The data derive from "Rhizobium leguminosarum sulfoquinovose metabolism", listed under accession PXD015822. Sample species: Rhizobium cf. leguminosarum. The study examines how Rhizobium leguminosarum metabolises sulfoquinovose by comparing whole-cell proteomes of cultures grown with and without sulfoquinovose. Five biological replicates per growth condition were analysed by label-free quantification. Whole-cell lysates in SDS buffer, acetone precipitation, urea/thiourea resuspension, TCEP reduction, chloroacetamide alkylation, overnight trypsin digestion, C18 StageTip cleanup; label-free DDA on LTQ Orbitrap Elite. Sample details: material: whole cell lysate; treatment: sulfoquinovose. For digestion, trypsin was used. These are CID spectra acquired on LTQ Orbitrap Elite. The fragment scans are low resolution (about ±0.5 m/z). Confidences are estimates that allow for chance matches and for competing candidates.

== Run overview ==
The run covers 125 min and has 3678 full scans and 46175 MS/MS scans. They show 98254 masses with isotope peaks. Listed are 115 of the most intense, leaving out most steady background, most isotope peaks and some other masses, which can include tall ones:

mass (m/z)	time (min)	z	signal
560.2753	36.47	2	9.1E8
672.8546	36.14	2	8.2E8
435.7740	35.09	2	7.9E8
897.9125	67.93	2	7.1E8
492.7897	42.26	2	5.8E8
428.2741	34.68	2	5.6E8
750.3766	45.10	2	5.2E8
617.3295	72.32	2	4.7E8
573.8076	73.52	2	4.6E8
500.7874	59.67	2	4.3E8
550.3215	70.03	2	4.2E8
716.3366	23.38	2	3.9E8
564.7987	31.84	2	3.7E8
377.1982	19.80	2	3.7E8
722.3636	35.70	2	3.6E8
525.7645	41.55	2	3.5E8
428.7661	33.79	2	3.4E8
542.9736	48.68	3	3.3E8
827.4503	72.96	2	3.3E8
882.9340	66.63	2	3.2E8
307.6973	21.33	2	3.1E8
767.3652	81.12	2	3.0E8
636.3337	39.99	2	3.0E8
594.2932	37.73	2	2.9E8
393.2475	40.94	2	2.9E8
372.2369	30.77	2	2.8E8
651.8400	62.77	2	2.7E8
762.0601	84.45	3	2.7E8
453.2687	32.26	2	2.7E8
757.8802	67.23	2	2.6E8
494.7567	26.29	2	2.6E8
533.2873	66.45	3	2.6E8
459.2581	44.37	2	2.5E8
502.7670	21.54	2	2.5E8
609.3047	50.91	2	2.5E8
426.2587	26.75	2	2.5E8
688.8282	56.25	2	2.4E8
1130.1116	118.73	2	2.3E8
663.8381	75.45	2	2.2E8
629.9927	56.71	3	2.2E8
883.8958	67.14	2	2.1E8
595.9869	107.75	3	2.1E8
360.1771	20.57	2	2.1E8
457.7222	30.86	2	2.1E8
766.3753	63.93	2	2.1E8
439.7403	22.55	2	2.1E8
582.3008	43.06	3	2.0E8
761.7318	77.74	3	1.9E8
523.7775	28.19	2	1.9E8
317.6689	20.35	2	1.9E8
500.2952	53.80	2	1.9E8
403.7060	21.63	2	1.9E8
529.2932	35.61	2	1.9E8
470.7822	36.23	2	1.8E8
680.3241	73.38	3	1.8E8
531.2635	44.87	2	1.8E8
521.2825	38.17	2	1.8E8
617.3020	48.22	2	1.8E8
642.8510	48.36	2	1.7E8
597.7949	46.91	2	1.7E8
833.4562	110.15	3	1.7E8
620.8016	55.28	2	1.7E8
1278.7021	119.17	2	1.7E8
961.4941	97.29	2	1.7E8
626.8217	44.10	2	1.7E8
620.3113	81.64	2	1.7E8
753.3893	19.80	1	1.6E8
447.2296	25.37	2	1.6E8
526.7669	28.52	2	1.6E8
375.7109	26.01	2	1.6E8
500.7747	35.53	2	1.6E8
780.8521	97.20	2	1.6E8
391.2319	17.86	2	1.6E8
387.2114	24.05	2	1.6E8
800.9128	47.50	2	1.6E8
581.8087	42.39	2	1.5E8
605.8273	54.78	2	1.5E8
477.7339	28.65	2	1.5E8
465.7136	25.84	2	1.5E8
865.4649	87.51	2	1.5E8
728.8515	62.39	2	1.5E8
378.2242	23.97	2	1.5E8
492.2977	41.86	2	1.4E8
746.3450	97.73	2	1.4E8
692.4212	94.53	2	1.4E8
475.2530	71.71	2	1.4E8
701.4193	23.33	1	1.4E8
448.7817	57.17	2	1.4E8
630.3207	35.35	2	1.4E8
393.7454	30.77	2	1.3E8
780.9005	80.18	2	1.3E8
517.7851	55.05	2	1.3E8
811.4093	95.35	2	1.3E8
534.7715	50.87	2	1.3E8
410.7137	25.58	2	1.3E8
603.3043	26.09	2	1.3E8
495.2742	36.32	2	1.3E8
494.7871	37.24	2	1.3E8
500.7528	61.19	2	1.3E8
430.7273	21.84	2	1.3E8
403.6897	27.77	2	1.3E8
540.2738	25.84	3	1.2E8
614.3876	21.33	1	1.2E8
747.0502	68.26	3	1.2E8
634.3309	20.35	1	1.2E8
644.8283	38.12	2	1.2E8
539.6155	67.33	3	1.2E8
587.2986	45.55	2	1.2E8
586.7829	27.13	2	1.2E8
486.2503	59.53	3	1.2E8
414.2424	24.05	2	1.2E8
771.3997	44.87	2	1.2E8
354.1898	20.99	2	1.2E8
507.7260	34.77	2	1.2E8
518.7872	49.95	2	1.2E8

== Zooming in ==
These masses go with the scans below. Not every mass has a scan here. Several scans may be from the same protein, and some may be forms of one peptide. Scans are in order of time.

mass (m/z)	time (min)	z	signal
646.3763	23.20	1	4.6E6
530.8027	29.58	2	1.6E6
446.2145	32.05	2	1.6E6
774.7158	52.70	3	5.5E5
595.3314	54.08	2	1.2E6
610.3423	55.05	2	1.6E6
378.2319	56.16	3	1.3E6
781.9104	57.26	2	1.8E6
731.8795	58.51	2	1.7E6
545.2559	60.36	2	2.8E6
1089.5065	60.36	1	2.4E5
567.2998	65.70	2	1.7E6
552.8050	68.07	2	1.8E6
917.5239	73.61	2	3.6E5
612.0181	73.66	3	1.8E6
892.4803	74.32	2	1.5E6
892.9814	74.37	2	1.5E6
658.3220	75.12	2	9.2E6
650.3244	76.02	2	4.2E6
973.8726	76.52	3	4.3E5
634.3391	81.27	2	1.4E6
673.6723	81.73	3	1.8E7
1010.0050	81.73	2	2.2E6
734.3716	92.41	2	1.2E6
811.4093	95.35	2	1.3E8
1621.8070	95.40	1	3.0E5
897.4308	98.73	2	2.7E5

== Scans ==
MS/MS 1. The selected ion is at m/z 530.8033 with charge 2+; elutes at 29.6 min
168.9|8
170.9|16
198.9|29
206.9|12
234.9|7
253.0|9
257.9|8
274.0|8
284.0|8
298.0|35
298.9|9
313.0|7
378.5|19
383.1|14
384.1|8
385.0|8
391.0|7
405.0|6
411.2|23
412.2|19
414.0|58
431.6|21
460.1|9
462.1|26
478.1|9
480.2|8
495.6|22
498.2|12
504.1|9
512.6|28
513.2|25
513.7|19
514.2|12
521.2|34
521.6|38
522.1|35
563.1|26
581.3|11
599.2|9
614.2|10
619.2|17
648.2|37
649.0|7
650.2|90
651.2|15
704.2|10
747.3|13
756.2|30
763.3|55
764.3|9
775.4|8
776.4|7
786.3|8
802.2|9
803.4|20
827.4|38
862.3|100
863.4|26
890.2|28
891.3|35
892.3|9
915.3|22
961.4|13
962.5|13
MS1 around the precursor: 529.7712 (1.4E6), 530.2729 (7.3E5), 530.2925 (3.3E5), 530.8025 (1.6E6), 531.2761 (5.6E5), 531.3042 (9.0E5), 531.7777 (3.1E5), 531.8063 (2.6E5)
Rank 1: VVVISTGTER, probability 99%
Source protein: Chemotaxis protein CheA (ELI19_17950, A0ABD7PUS1, Rhizobium leguminosarum)
Fragment annotation: 198.9 = b2 | 298.0 = b3 | 383.1 = a4 | 405.0 = y3 | 411.2 = b4 | 431.6 = y8 2+ | 462.1 = y4 | 480.2 = b5-H2O | 498.2 = b5 | 521.6 = p-H2O 2+ | 563.1 = y5 | 581.3 = b6-H2O | 599.2 = b6 | 650.2 = y6 | 651.2 = y6 13C | 763.3 = y7 | 764.3 = y7 13C | 862.3 = y8 | 863.4 = y8 13C | 961.4 = y9

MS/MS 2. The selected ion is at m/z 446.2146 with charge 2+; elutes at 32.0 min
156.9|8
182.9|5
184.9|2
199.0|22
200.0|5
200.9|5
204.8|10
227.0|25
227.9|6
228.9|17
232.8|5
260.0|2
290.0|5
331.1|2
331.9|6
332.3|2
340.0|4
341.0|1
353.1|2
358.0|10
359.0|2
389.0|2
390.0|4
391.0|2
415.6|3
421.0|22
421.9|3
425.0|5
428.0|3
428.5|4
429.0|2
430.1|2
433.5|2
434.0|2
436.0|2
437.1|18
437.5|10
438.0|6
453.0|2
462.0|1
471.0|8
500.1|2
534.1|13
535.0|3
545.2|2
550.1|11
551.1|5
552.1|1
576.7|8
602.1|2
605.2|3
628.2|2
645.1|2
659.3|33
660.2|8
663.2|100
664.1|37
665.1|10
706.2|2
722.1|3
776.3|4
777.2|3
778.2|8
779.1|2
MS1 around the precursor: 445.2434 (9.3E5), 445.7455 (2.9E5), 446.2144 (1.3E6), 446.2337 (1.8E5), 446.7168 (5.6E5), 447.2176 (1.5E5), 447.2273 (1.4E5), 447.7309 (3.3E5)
Rank 1: LDELMDR, probability 80%
Source protein: Chemotaxis protein CheA (ELI19_17950, A0ABD7PUS1, Rhizobium leguminosarum), if the peptide is right
Fragment annotation: 156.9 = y1-H2O | 228.9 = b2 | 290.0 = y2 | 340.0 = b3-H2O | 358.0 = b3 | 359.0 = b3 13C | 421.0 = y3 | 421.9 = y3 13C | 437.1 = p-H2O 2+ | 471.0 = b4 | 534.1 = y4 | 535.0 = y4 13C | 645.1 = y5-H2O | 663.2 = y5 | 664.1 = y5 13C | 778.2 = y6 | 779.1 = y6 13C

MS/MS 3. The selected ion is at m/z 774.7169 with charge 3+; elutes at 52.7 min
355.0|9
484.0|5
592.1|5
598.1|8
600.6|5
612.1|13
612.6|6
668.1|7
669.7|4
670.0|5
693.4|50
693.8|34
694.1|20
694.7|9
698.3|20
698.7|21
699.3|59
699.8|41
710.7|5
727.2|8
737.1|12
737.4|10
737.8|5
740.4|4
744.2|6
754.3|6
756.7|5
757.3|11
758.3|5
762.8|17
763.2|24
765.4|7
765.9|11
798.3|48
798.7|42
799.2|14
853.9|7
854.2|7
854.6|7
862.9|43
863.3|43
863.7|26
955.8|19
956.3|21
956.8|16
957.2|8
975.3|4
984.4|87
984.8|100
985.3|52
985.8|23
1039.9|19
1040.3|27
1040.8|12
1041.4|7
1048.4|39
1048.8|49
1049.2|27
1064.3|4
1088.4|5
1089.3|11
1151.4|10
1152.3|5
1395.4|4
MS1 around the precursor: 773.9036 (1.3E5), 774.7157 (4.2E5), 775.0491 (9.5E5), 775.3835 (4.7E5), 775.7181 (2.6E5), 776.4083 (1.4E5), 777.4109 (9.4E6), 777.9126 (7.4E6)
Rank 1: LLQGWEAEGDIQTHSDQPAVK, probability 99%
Source protein: Dihydrodipicolinate synthase family protein (HLI17_03015, A0A7Y2W3M7, Rhizobium laguerreae)
Fragment annotation: 612.6 = y11 2+ | 670.0 = y12 2+ | 698.7 = y13 2+ | 737.1 = y20 3+ | 763.2 = y14 2+ | 798.7 = y15 2+ | 854.2 = y16-H2O 2+ | 862.9 = y16 2+ | 956.3 = y17 2+ | 984.8 = y18 2+ | 1048.8 = y19 2+

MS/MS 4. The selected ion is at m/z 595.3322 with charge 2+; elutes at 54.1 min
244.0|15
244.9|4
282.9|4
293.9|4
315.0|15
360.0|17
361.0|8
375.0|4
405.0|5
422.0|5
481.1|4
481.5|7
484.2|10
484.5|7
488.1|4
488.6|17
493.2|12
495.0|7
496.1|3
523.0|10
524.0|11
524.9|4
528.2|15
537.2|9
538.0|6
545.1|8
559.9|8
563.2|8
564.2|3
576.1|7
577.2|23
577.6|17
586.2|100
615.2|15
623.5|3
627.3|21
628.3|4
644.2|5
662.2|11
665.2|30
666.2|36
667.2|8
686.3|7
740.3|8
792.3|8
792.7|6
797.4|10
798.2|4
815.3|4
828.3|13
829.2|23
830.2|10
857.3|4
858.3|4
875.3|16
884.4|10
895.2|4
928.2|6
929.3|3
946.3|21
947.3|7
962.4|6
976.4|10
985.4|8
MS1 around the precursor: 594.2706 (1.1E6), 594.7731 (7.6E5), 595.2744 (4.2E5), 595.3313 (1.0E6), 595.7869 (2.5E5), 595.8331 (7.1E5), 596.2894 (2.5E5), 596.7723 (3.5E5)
Rank 1: GFTSGLVNVAPK, probability 99%
Source protein: Dihydrodipicolinate synthase family protein (HLI17_03015, A0A7Y2W3M7, Rhizobium laguerreae)
Fragment annotation: 244.0 = y2 | 315.0 = y3 | 375.0 = b4-H2O | 422.0 = a5 | 484.2 = y10-H2O 2+ | 493.2 = y10 2+ | 528.2 = y5 | 545.1 = b6-H2O | 563.2 = b6 | 564.2 = b6 13C | 586.2 = p-H2O 2+ | 627.3 = y6 | 628.3 = y6 13C | 644.2 = b7-H2O | 662.2 = b7 | 740.3 = y7 | 797.4 = y8 | 857.3 = b9-H2O | 875.3 = b9 | 884.4 = y9 | 946.3 = b10 | 947.3 = b10 13C | 985.4 = y10

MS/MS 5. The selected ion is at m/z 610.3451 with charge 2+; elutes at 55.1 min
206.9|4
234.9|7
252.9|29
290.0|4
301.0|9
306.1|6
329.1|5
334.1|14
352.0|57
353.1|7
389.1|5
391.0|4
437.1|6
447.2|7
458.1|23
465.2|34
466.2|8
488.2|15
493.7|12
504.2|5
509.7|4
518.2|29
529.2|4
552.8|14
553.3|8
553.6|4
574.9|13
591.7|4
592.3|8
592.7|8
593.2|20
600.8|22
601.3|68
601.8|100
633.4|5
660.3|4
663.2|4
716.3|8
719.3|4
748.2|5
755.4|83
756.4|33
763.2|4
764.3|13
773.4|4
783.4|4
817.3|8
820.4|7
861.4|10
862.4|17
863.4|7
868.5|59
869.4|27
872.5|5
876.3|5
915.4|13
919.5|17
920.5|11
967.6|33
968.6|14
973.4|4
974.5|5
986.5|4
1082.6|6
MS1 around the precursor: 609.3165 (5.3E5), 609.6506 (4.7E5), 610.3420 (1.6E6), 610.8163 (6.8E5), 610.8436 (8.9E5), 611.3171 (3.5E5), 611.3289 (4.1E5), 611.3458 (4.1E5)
Rank 1: none found

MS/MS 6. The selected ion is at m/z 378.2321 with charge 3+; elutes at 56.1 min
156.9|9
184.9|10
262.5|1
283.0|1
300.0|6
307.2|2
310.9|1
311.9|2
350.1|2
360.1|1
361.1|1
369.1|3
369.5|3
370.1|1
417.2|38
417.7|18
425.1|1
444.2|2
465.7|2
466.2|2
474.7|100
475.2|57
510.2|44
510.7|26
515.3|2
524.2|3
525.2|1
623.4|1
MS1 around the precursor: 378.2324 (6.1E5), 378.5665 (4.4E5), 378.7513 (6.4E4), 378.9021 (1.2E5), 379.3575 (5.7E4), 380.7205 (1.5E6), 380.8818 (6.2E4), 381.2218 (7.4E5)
Rank 1: LADPLVHLVR, probability 99%
Source protein: Chemotaxis protein CheA (ELI19_17950, A0ABD7PUS1, Rhizobium leguminosarum)
Fragment annotation: 156.9 = y1-H2O or a2 | 184.9 = b2 | 300.0 = b3 | 417.2 = y7 2+ | 465.7 = y8-H2O 2+ | 474.7 = y8 2+ | 510.7 = y9 2+ | 524.2 = y4 | 525.2 = y4 13C

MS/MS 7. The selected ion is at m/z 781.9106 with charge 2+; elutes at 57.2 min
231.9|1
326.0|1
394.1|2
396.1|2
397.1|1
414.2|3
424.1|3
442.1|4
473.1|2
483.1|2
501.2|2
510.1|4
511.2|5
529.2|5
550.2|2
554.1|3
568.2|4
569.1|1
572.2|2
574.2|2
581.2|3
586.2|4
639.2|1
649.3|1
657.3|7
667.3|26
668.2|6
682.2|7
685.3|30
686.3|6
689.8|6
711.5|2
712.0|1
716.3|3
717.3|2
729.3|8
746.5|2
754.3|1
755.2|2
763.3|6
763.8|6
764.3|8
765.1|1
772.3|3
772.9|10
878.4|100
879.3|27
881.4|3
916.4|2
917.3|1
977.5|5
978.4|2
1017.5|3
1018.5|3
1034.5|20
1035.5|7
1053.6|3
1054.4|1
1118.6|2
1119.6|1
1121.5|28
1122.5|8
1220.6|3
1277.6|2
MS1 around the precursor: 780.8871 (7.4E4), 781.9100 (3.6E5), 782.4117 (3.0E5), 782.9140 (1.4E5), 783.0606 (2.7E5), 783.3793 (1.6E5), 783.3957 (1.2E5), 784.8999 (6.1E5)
Rank 1: ALTGVSGVPVTAYDGR, probability 99%
Source protein: Dihydrodipicolinate synthase family protein (HLI17_03015, A0A7Y2W3M7, Rhizobium laguerreae)
Fragment annotation: 414.2 = a5 | 424.1 = b5-H2O | 442.1 = b5 | 510.1 = y4 | 511.2 = b6-H2O | 529.2 = b6 | 568.2 = b7-H2O | 569.1 = b7-H2O 13C | 581.2 = y5 | 586.2 = b7 | 657.3 = a8 | 667.3 = b8-H2O | 668.2 = b8-H2O 13C | 682.2 = y6 | 685.3 = b8 | 686.3 = b8 13C | 689.8 = y14 2+ | 746.5 = y15 2+ | 763.3 = y7-H2O | 772.9 = p-H2O 2+ | 878.4 = y8 | 879.3 = y8 13C | 881.4 = b10 | 977.5 = y9 | 978.4 = y9 13C | 1034.5 = y10 | 1053.6 = b12 | 1054.4 = b12 13C | 1121.5 = y11 | 1122.5 = y11 13C | 1220.6 = y12 | 1277.6 = y13

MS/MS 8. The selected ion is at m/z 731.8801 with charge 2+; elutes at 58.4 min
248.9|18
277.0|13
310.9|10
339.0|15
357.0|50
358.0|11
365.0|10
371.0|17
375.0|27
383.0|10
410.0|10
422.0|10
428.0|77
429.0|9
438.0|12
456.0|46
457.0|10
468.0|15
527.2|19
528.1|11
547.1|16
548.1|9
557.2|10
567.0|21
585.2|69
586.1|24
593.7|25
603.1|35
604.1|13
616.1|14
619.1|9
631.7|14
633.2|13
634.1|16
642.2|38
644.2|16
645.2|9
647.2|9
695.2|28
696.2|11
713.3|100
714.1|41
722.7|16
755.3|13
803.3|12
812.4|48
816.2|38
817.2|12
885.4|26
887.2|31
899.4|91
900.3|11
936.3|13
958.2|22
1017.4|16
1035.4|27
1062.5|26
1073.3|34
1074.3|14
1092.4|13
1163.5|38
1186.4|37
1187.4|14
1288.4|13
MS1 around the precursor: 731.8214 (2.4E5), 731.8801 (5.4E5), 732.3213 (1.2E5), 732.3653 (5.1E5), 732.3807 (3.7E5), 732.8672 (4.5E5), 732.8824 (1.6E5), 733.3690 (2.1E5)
Rank 1: EAVTYSGLDVGPVR, probability 99%
Source protein: Dihydrodipicolinate synthase family protein (HLI17_03015, A0A7Y2W3M7, Rhizobium laguerreae)
Fragment annotation: 371.0 = y3 | 383.0 = b4-H2O | 428.0 = y4 | 429.0 = y4 13C | 527.2 = y5 | 631.7 = y12 2+ | 633.2 = b6-H2O | 642.2 = y6 | 722.7 = p-H2O 2+ | 755.3 = y7 | 803.3 = b8-H2O | 812.4 = y8 | 899.4 = y9 | 900.3 = y9 13C | 936.3 = b9 | 1017.4 = b10-H2O | 1035.4 = b10 | 1062.5 = y10 | 1092.4 = b11 | 1163.5 = y11 | 1288.4 = b13

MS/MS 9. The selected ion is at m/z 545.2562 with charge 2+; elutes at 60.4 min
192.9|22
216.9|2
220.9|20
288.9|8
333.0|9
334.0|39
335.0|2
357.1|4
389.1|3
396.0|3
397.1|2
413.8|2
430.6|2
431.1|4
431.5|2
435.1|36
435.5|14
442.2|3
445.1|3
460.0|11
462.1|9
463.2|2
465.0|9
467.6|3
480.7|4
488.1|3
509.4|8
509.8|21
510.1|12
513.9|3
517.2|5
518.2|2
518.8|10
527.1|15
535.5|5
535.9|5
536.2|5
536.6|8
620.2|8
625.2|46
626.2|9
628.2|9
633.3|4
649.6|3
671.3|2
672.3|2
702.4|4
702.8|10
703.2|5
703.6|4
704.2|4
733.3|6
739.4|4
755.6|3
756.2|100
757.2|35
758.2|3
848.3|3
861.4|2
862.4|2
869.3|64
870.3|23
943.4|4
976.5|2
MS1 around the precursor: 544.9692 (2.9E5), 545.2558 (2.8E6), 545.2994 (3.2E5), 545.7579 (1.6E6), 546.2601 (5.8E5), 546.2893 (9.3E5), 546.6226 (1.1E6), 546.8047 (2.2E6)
Rank 1: GYIMYEWK, probability 99%
Source protein: ABC transporter substrate-binding protein (A4U53_19940, A0A179BUD8, Rhizobium leguminosarum)
Fragment annotation: 192.9 = a2 | 220.9 = b2 | 333.0 = y2 | 334.0 = b3 | 435.1 = y6 2+ | 445.1 = y3-NH3 | 462.1 = y3 | 463.2 = y3 13C | 465.0 = b4 | 536.2 = p-H2O 2+ | 625.2 = y4 | 626.2 = y4 13C | 628.2 = b5 | 756.2 = y5 | 869.3 = y6 | 870.3 = y6 13C | 943.4 = b7

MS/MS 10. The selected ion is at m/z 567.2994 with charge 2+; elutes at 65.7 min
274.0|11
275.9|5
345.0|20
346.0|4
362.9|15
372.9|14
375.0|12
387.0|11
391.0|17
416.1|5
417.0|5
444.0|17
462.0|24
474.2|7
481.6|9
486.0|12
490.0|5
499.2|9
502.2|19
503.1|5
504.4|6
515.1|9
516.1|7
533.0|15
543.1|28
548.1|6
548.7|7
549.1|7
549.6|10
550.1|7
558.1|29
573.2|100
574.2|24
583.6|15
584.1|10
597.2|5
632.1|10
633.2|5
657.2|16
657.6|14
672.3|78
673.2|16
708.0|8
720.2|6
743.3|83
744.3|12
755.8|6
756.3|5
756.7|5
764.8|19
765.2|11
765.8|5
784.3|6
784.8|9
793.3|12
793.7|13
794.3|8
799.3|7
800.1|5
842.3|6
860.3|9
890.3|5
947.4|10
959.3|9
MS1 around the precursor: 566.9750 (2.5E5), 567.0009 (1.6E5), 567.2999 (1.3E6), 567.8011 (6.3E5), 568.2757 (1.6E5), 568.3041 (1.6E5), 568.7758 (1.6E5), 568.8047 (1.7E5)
Rank 1: ADGFAVADIVR, probability 99%
Source protein: Dihydrodipicolinate synthase family protein (HLI17_03015, A0A7Y2W3M7, Rhizobium laguerreae)
Fragment annotation: 274.0 = y2 | 372.9 = b4-H2O | 387.0 = y3 | 391.0 = b4 | 444.0 = b5-H2O | 462.0 = b5 | 474.2 = y9 2+ | 502.2 = y4 | 503.1 = y4 13C | 543.1 = b6-H2O | 558.1 = p-H2O 2+ | 573.2 = y5 | 574.2 = y5 13C | 632.1 = b7 | 633.2 = b7 13C | 672.3 = y6 | 673.2 = y6 13C | 743.3 = y7 | 744.3 = y7 13C | 842.3 = b9-H2O | 860.3 = b9 | 890.3 = y8 | 947.4 = y9 | 959.3 = b10

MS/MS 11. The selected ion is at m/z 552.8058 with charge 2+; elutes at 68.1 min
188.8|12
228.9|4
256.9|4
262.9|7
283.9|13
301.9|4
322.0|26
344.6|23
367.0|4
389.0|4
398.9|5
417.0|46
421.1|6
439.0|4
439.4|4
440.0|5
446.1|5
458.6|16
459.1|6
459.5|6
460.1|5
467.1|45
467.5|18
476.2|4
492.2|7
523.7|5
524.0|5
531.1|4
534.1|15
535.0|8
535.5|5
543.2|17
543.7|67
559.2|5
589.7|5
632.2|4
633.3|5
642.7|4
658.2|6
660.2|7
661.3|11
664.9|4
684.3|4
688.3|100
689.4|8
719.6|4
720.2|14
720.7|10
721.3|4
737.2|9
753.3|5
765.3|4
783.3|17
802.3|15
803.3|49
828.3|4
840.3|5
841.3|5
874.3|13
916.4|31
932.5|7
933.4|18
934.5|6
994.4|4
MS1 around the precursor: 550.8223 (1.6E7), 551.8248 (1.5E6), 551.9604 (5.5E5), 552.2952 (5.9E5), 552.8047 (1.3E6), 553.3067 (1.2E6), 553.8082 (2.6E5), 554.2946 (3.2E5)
Rank 1: STLDPVAVFR, probability 99%
Source protein: Chemotaxis protein CheA (ELI19_17950, A0ABD7PUS1, Rhizobium leguminosarum)
Fragment annotation: 188.8 = b2 | 283.9 = b3-H2O | 322.0 = y2 | 344.6 = y6 2+ | 389.0 = a4 | 417.0 = b4 | 421.1 = y3 | 458.6 = y8 2+ | 492.2 = y4 | 543.7 = p-H2O 2+ | 684.3 = b7 | 688.3 = y6 | 689.4 = y6 13C | 765.3 = b8-H2O | 783.3 = b8 | 803.3 = y7 | 916.4 = y8

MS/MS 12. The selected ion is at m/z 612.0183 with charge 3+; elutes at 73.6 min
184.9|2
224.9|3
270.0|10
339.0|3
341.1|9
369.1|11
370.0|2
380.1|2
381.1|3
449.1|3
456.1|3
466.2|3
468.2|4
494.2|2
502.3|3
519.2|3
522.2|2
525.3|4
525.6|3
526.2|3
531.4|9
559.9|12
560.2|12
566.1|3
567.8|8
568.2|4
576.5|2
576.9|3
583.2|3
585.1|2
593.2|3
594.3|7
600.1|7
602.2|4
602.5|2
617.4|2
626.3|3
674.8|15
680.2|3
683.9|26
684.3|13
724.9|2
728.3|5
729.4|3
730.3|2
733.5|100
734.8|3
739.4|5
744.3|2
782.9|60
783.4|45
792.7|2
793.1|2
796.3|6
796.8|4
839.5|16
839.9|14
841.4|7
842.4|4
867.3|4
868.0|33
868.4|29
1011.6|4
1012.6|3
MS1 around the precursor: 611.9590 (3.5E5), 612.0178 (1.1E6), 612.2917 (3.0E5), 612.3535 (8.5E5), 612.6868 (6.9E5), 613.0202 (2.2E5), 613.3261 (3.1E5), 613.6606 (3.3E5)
Rank 1: VGLVVDQIIGDHQTVIK, probability 99%
Source protein: Chemotaxis protein CheA (ELI19_17950, A0ABD7PUS1, Rhizobium leguminosarum)
Fragment annotation: 270.0 = b3 | 369.1 = b4 | 370.0 = b4 13C | 468.2 = b5 | 560.2 = y15 3+ | 674.8 = y12-H2O 2+ | 683.9 = y12 2+ | 733.5 = y13 2+ | 782.9 = y14 2+ | 839.5 = y15 2+ | 868.0 = y16 2+

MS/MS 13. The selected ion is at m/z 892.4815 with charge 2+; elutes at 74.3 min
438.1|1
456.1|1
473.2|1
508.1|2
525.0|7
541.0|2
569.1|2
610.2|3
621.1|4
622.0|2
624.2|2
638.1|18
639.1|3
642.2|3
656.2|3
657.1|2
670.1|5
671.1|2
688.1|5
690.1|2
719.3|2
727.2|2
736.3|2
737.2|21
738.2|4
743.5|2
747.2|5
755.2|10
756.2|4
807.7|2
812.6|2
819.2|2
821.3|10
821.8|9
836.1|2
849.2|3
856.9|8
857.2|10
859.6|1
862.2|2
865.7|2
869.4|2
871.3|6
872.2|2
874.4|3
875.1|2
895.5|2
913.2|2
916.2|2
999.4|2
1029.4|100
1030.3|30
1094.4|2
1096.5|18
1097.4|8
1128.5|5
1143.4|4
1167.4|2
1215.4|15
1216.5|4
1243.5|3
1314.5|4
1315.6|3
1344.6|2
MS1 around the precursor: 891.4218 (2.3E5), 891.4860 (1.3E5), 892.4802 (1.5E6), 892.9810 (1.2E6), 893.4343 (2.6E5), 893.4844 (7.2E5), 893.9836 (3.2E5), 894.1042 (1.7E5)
Rank 1: GAIDIVSVPGQGSEVSLR, probability 90%
Source protein: Chemotaxis protein CheA (ELI19_17950, A0ABD7PUS1, Rhizobium leguminosarum)
Fragment annotation: 569.1 = b6 | 638.1 = b7-H2O | 639.1 = b7-H2O 13C | 656.2 = b7 | 657.1 = b7 13C | 727.2 = a8 | 737.2 = b8-H2O | 738.2 = b8-H2O 13C | 747.2 = y7 | 755.2 = b8 | 756.2 = b8 13C | 857.2 = y8-H2O | 1029.4 = y10 | 1030.3 = y10 13C | 1094.4 = b12 | 1128.5 = y11 | 1215.4 = y12 | 1216.5 = y12 13C | 1314.5 = y13 | 1315.6 = y13 13C

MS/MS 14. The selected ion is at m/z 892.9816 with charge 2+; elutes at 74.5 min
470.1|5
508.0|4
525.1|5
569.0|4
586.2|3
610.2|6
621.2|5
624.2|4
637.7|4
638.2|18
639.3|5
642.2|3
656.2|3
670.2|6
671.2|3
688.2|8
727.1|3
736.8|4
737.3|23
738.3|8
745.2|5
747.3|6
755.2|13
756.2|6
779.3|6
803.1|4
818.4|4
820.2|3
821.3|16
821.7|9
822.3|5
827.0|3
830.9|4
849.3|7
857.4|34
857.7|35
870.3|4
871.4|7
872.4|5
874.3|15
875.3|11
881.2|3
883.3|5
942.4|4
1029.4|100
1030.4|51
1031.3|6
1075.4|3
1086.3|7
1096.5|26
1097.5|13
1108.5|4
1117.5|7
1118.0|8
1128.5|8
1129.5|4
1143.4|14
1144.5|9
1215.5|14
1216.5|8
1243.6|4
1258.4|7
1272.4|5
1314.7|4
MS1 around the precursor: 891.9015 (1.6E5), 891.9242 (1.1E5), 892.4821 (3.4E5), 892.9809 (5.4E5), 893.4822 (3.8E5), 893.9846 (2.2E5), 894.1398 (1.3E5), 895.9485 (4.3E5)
Rank 1: GAIDIVSVPGQGSEVSLR as its M+1 isotope, probability 90%
Source protein: Chemotaxis protein CheA (ELI19_17950, A0ABD7PUS1, Rhizobium leguminosarum)
Fragment annotation: 470.1 = b5 | 586.2 = y5-NH3 | 638.2 = b7-H2O | 656.2 = b7 | 737.3 = b8-H2O | 738.3 = b8-H2O 13C | 747.3 = y7 | 755.2 = b8 | 756.2 = b8 13C | 857.4 = y8-H2O | 1029.4 = y10 | 1030.4 = y10 13C | 1128.5 = y11 | 1129.5 = y11 13C | 1215.5 = y12 | 1216.5 = y12 13C | 1314.7 = y13

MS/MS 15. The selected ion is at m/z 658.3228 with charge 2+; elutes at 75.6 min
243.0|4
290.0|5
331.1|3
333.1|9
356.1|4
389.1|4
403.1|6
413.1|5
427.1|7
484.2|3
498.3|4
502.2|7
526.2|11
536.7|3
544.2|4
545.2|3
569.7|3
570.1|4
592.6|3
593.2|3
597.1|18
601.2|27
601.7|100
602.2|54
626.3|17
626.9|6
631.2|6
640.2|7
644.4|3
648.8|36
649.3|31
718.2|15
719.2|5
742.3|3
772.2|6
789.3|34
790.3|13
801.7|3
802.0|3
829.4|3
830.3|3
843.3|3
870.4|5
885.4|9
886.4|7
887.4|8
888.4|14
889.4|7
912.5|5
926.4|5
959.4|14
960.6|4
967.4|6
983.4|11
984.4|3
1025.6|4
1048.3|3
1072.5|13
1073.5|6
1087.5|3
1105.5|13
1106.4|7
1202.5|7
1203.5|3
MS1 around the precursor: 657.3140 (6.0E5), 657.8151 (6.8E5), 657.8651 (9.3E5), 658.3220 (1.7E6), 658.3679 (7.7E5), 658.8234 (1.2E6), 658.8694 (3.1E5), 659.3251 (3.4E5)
Rank 1: IPGYIM(ox)YEWK, probability 99%
Source protein: ABC transporter substrate-binding protein (A4U53_19940, A0A179BUD8, Rhizobium leguminosarum)
Fragment annotation: 333.1 = y2 | 403.1 = a4 | 413.1 = b4-H2O | 526.2 = b5-H2O | 601.7 = y9 2+ | 648.8 = p-H2O 2+ | 772.2 = y5 | 885.4 = y6 | 983.4 = b8 | 984.4 = b8 13C | 1087.5 = y8-H2O | 1105.5 = y8 | 1106.4 = y8 13C | 1202.5 = y9 | 1203.5 = y9 13C

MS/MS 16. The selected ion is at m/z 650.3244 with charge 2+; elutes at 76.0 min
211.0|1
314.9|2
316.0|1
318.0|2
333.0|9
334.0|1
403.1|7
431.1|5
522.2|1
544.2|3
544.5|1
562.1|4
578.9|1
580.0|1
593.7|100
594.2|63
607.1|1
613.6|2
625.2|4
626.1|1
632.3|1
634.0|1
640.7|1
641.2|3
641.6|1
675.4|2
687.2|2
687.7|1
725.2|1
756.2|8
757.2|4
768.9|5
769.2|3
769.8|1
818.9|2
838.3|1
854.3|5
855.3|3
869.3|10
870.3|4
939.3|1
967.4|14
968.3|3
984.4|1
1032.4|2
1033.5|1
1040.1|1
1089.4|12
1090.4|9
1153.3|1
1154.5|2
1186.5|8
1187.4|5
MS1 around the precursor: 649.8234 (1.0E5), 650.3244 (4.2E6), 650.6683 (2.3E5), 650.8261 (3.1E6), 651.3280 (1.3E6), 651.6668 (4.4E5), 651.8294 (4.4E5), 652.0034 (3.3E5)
Relative to scan 15, the neutral mass is about 16.00 Da lighter. The peaks in common include scan 15's y2. Shifted by that mass: scan 15's b8 to 967.4, y5 to 756.2, y6 to 869.3, y8 to 1089.4, y9 to 1186.5.
Rank 1: IPGYIMYEWK, probability 99%
Source protein: ABC transporter substrate-binding protein (A4U53_19940, A0A179BUD8, Rhizobium leguminosarum)
Fragment annotation: 333.0 = y2 | 403.1 = a4 | 431.1 = b4 | 544.2 = b5 | 593.7 = y9 2+ | 625.2 = y4 | 626.1 = y4 13C | 641.2 = p-H2O 2+ | 756.2 = y5 | 757.2 = y5 13C | 838.3 = b7 | 869.3 = y6 | 870.3 = y6 13C | 967.4 = b8 | 968.3 = b8 13C | 1032.4 = y7 | 1033.5 = y7 13C | 1089.4 = y8 | 1090.4 = y8 13C | 1186.5 = y9 | 1187.4 = y9 13C

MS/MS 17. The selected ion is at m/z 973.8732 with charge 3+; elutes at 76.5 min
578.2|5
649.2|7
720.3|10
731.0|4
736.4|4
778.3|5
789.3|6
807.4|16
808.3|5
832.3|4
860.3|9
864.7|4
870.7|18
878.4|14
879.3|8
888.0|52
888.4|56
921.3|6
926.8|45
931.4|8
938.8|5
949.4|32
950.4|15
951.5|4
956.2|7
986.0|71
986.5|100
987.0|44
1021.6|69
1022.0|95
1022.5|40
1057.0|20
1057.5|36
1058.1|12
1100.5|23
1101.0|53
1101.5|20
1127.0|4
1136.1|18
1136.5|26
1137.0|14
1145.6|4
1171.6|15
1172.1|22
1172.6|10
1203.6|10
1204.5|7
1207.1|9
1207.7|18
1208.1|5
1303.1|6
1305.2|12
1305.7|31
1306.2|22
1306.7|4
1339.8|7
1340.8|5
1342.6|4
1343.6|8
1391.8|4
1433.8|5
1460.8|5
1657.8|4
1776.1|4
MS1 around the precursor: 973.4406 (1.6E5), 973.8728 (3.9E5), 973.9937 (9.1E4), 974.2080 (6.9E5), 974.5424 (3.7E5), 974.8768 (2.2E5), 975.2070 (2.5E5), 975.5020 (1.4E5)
Rank 1: AAPAPVAAASAAPVPPAAVPEFRPVEAVPAK, probability 90%
Source protein: a variant or close relative of Chemotaxis protein CheA (ELI19_17950, A0ABD7PUS1, Rhizobium leguminosarum)
Fragment annotation: 578.2 = b7 | 649.2 = b8 | 720.3 = b9 | 789.3 = b10-H2O | 807.4 = b10 | 808.3 = b10 13C | 870.7 = y27 3+ | 878.4 = b11 | 879.3 = b11 13C | 888.4 = y17 2+ | 926.8 = y29 3+ | 931.4 = b12-H2O | 949.4 = b12 | 950.4 = b12 13C | 986.5 = y19 2+ | 1022.0 = y20 2+ | 1057.5 = y21 2+ | 1101.0 = y22 2+ | 1136.5 = y23 2+ | 1145.6 = b14 | 1172.1 = y24 2+ | 1207.7 = y25 2+ | 1303.1 = b28 2+ | 1305.7 = y27 2+

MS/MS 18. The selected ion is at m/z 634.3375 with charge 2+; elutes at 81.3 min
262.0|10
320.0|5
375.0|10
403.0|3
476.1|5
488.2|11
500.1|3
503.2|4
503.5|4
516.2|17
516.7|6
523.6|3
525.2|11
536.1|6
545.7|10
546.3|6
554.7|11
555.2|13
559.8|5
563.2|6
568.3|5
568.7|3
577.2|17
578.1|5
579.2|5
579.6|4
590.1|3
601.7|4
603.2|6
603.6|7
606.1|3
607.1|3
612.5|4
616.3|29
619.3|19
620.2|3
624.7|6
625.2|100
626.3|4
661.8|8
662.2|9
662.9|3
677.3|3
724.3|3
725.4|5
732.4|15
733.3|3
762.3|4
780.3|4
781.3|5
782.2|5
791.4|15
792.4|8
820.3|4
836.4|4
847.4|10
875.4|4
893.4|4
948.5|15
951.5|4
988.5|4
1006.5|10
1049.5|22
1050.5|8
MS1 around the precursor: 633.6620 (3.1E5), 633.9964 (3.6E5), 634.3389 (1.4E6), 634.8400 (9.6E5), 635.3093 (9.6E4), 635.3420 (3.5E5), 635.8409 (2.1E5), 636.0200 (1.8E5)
Rank 1: FATTDLMLLSR, probability 99%
Source protein: Dihydrodipicolinate synthase family protein (HLI17_03015, A0A7Y2W3M7, Rhizobium laguerreae)
Fragment annotation: 262.0 = y2 | 320.0 = b3 | 375.0 = y3 | 488.2 = y4 | 516.2 = y9-H2O 2+ | 525.2 = y9 2+ | 536.1 = b5 | 619.3 = y5 | 620.2 = y5 13C | 625.2 = p-H2O 2+ | 732.4 = y6 | 733.3 = y6 13C | 762.3 = b7-H2O | 780.3 = b7 | 847.4 = y7 | 875.4 = b8-H2O | 893.4 = b8 | 948.5 = y8 | 988.5 = b9-H2O | 1006.5 = b9 | 1049.5 = y9 | 1050.5 = y9 13C

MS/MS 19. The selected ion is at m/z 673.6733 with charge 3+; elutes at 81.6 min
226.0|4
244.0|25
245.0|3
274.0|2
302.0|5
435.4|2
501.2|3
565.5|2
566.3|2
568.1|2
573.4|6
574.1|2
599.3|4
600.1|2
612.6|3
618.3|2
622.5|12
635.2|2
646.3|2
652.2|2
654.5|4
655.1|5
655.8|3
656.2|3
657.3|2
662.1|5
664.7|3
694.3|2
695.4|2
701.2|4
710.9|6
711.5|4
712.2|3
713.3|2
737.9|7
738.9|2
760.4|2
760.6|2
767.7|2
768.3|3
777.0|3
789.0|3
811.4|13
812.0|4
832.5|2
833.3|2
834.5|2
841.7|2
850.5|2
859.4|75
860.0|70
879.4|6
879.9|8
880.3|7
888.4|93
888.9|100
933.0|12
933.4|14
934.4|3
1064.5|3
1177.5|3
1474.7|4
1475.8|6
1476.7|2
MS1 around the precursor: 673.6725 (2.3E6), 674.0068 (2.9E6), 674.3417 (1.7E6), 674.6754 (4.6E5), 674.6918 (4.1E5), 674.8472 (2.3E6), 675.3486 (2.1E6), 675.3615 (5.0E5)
Rank 1: GPFPTVLGDISFDEKGDPK, probability 99%
Source protein: ABC transporter substrate-binding protein (A4U53_19940, A0A179BUD8, Rhizobium leguminosarum)
Fragment annotation: 226.0 = y2-H2O | 244.0 = y2 | 274.0 = a3 | 302.0 = b3 | 568.1 = y10 2+ | 573.4 = y16 3+ | 599.3 = b6 | 622.5 = y17 3+ | 664.7 = b13-H2O 2+ | 710.9 = y13 2+ | 712.2 = b7 | 713.3 = b7 13C | 760.6 = y14 2+ | 811.4 = y15 2+ | 859.4 = y16 2+ | 879.4 = b17-H2O 2+ | 888.9 = b17 2+ | 933.4 = y17 2+ | 1475.8 = b14 | 1476.7 = b14 13C

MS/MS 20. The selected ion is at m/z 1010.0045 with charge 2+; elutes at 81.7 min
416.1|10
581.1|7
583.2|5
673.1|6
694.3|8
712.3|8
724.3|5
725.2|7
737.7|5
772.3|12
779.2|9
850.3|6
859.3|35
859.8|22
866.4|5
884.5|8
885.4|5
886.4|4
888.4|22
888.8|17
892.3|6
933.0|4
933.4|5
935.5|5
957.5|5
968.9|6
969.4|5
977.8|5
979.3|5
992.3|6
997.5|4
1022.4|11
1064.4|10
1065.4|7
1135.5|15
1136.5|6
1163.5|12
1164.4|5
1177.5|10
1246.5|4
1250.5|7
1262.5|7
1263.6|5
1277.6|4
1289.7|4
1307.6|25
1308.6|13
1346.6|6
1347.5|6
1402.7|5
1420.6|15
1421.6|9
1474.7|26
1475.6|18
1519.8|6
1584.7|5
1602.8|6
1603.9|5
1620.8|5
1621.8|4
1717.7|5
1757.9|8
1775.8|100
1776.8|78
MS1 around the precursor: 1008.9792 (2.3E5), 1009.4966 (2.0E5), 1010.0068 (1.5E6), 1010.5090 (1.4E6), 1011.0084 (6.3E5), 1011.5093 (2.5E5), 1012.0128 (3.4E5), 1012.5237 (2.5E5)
Same neutral mass as scan 19, in a different charge state and at about the same time. The peaks in common include that scan's b7, y16 2+ and y17 2+.
Rank 1: GPFPTVLGDISFDEKGDPK, probability 99%
Source protein: ABC transporter substrate-binding protein (A4U53_19940, A0A179BUD8, Rhizobium leguminosarum)
Fragment annotation: 416.1 = y4 | 694.3 = b7-H2O | 712.3 = b7 | 859.3 = y16 2+ | 866.4 = b9-H2O | 884.5 = b9 | 885.4 = b9 13C | 888.4 = b17 2+ | 933.0 = y17 2+ | 935.5 = y8 | 997.5 = b10 | 1022.4 = y9 | 1135.5 = y10 | 1136.5 = y10 13C | 1250.5 = y11 | 1289.7 = y12-H2O | 1307.6 = y12 | 1308.6 = y12 13C | 1346.6 = b13 | 1347.5 = b13 13C | 1402.7 = y13-H2O | 1420.6 = y13 | 1421.6 = y13 13C | 1519.8 = y14 | 1602.8 = y15-H2O | 1620.8 = y15 | 1621.8 = y15 13C | 1717.7 = y16 | 1757.9 = b17-H2O | 1775.8 = b17 | 1776.8 = b17 13C

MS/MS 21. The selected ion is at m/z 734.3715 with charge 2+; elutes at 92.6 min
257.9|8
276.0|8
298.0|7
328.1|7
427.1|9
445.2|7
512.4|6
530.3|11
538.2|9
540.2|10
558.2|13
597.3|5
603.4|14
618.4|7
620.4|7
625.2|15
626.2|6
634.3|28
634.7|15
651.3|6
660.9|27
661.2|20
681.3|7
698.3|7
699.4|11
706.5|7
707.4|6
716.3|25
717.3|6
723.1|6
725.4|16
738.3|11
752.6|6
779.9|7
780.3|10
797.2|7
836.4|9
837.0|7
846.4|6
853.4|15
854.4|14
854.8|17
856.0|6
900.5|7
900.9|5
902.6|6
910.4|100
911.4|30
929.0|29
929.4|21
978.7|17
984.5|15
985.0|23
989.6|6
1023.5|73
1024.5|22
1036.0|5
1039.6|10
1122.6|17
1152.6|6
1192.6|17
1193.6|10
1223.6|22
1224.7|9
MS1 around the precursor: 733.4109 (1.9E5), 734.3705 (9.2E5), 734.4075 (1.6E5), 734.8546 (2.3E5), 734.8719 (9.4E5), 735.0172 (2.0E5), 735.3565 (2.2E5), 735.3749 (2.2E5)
Rank 1: FPTVLGDISFDEK, probability 99%
Source protein: ABC transporter substrate-binding protein (A4U53_19940, A0A179BUD8, Rhizobium leguminosarum)
Fragment annotation: 276.0 = y2 | 328.1 = b3-H2O | 427.1 = b4-H2O or y7 2+ | 445.2 = b4 | 512.4 = y9 2+ | 530.3 = a5 | 538.2 = y4 | 540.2 = b5-H2O | 558.2 = b5 | 597.3 = b6-H2O | 603.4 = y11-H2O 2+ | 625.2 = y5 | 626.2 = y5 13C | 660.9 = y12 2+ | 725.4 = p-H2O 2+ | 738.3 = y6 | 853.4 = y7 | 902.6 = a9 | 910.4 = y8 | 911.4 = y8 13C | 1023.5 = y9 | 1024.5 = y9 13C | 1122.6 = y10 | 1192.6 = b11 | 1193.6 = b11 13C | 1223.6 = y11 | 1224.7 = y11 13C

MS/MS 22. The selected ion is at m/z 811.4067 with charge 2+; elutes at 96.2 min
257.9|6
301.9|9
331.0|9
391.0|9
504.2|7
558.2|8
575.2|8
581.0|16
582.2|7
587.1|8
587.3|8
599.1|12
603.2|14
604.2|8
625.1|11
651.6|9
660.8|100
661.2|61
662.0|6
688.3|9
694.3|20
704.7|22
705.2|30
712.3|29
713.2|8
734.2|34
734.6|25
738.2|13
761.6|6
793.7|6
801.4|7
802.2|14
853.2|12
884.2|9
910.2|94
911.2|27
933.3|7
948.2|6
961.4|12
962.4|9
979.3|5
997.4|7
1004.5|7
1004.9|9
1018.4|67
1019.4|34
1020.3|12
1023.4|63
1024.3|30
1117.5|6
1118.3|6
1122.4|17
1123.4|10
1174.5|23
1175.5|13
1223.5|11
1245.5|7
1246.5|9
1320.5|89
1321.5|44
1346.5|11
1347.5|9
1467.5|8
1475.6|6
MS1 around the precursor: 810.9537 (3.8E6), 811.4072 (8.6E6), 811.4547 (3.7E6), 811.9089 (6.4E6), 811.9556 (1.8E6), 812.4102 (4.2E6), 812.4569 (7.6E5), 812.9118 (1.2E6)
Compared with scan 21, the neutral mass is about 154.07 Da heavier. The peaks in common include that scan's y5, y6, y7, y8, y9, y10, y11 and y12 2+. Moved by the same mass: that scan's b4 to 599.1 (b6 here), b5 to 712.3 (b7 here), b11 to 1346.5 (b13 here).
Rank 1: GPFPTVLGDISFDEK, probability 99%
Source protein: ABC transporter substrate-binding protein (A4U53_19940, A0A179BUD8, Rhizobium leguminosarum)
Fragment annotation: 257.9 = y2-H2O | 391.0 = y3 | 581.0 = b6-H2O | 599.1 = b6 | 603.2 = y11-H2O 2+ | 625.1 = y5 | 660.8 = y12 2+ | 694.3 = b7-H2O | 712.3 = b7 | 713.2 = b7 13C | 734.2 = y13 2+ | 738.2 = y6 | 802.2 = p-H2O 2+ | 853.2 = y7 | 884.2 = b9 | 910.2 = y8 | 911.2 = y8 13C | 979.3 = b10-H2O | 997.4 = b10 | 1023.4 = y9 | 1024.3 = y9 13C | 1122.4 = y10 | 1123.4 = y10 13C | 1223.5 = y11 | 1320.5 = y12 | 1321.5 = y12 13C | 1346.5 = b13 | 1347.5 = b13 13C | 1467.5 = y13 | 1475.6 = b14

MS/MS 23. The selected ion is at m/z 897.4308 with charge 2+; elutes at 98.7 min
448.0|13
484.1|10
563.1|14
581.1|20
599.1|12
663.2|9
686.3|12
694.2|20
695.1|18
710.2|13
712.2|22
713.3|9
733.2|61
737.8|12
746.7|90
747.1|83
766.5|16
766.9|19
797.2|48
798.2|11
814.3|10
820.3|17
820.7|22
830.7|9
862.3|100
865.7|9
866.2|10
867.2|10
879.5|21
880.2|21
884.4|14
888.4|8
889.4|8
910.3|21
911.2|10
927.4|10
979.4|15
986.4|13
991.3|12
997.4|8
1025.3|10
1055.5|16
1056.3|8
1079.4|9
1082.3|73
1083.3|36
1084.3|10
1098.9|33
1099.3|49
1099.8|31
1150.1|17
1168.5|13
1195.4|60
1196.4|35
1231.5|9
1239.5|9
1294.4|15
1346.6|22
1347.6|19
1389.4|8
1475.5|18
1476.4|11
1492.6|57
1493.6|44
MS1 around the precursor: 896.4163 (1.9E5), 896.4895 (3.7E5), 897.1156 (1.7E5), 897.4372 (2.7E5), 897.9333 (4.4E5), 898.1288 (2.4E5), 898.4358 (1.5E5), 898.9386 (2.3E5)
Relative to scan 22, the neutral mass is about 172.05 Da heavier. Shared peaks include that scan's b6, b7, b9, b10, b13 and b14. Moved by the same mass: that scan's y3 to 563.1 (y5 here), y5 to 797.2 (y7 here), y6 to 910.3 (y8 here), y7 to 1025.3 (y9 here), y8 to 1082.3 (y10 here).
Rank 1: GPFPTVLGDISFDEKGD, probability 99%
Source protein: ABC transporter substrate-binding protein (A4U53_19940, A0A179BUD8, Rhizobium leguminosarum)
Fragment annotation: 448.0 = y4 | 563.1 = y5 | 581.1 = b6-H2O | 599.1 = b6 | 694.2 = b7-H2O | 710.2 = y6 | 712.2 = b7 | 713.3 = b7 13C | 746.7 = y14 2+ | 797.2 = y7 | 798.2 = y7 13C | 820.3 = y15 2+ | 866.2 = b9-H2O | 884.4 = b9 | 888.4 = p-H2O 2+ | 910.3 = y8 | 911.2 = y8 13C | 979.4 = b10-H2O | 997.4 = b10 | 1025.3 = y9 | 1082.3 = y10 | 1083.3 = y10 13C | 1195.4 = y11 | 1196.4 = y11 13C | 1231.5 = b12 | 1294.4 = y12 | 1346.6 = b13 | 1347.6 = b13 13C | 1475.5 = b14 | 1476.4 = b14 13C | 1492.6 = y14 | 1493.6 = y14 13C

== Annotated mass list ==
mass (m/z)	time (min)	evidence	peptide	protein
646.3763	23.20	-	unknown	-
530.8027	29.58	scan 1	VVVISTGTER	Chemotaxis protein CheA (A0ABD7PUS1)
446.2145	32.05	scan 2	LDELMDR (uncertain)	Chemotaxis protein CheA (A0ABD7PUS1), if the peptide is right
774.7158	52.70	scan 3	LLQGWEAEGDIQTHSDQPAVK	Dihydrodipicolinate synthase family protein (A0A7Y2W3M7)
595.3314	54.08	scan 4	GFTSGLVNVAPK	Dihydrodipicolinate synthase family protein (A0A7Y2W3M7)
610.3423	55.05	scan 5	unknown	-
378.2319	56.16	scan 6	LADPLVHLVR	Chemotaxis protein CheA (A0ABD7PUS1)
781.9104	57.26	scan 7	ALTGVSGVPVTAYDGR	Dihydrodipicolinate synthase family protein (A0A7Y2W3M7)
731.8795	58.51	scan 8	EAVTYSGLDVGPVR	Dihydrodipicolinate synthase family protein (A0A7Y2W3M7)
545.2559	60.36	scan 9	GYIMYEWK	ABC transporter substrate-binding protein (A0A179BUD8)
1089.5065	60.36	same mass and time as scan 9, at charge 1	GYIMYEWK	ABC transporter substrate-binding protein (A0A179BUD8)
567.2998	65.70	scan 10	ADGFAVADIVR	Dihydrodipicolinate synthase family protein (A0A7Y2W3M7)
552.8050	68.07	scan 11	STLDPVAVFR	Chemotaxis protein CheA (A0ABD7PUS1)
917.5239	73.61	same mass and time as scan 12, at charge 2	VGLVVDQIIGDHQTVIK	Chemotaxis protein CheA (A0ABD7PUS1)
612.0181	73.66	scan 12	VGLVVDQIIGDHQTVIK	Chemotaxis protein CheA (A0ABD7PUS1)
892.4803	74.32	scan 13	GAIDIVSVPGQGSEVSLR	Chemotaxis protein CheA (A0ABD7PUS1)
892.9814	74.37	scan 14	GAIDIVSVPGQGSEVSLR as its M+1 isotope	Chemotaxis protein CheA (A0ABD7PUS1)
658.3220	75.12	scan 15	IPGYIM(ox)YEWK	ABC transporter substrate-binding protein (A0A179BUD8)
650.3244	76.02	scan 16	IPGYIMYEWK	ABC transporter substrate-binding protein (A0A179BUD8)
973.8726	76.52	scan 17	AAPAPVAAASAAPVPPAAVPEFRPVEAVPAK	a variant or close relative of Chemotaxis protein CheA (A0ABD7PUS1)
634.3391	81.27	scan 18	FATTDLMLLSR	Dihydrodipicolinate synthase family protein (A0A7Y2W3M7)
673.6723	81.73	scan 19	GPFPTVLGDISFDEKGDPK	ABC transporter substrate-binding protein (A0A179BUD8)
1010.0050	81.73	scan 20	GPFPTVLGDISFDEKGDPK	ABC transporter substrate-binding protein (A0A179BUD8)
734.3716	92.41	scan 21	FPTVLGDISFDEK	ABC transporter substrate-binding protein (A0A179BUD8)
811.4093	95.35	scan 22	GPFPTVLGDISFDEK	ABC transporter substrate-binding protein (A0A179BUD8)
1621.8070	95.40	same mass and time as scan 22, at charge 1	GPFPTVLGDISFDEK	ABC transporter substrate-binding protein (A0A179BUD8)
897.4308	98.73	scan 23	GPFPTVLGDISFDEKGD	ABC transporter substrate-binding protein (A0A179BUD8)

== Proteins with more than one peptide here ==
- Scans 1, 6, 11, 12, 13, 14 and 17: 6 peptides of Chemotaxis protein CheA (ELI19_17950, A0ABD7PUS1, Rhizobium leguminosarum) or of its close relatives. Scan 2 may belong here too.
- Scans 3, 4, 7, 8, 10 and 18: 6 peptides of Dihydrodipicolinate synthase family protein (HLI17_03015, A0A7Y2W3M7, Rhizobium laguerreae). These scans cover residues 9-24, 143-153, 165-175, 206-217, 262-275 and 293-313 of its 316 residues.
- Scans 9, 15, 16, 19, 20, 21, 22 and 23: 6 peptides of ABC transporter substrate-binding protein (A4U53_19940, A0A179BUD8, Rhizobium leguminosarum). These scans cover residues 331-359 of its 373 residues.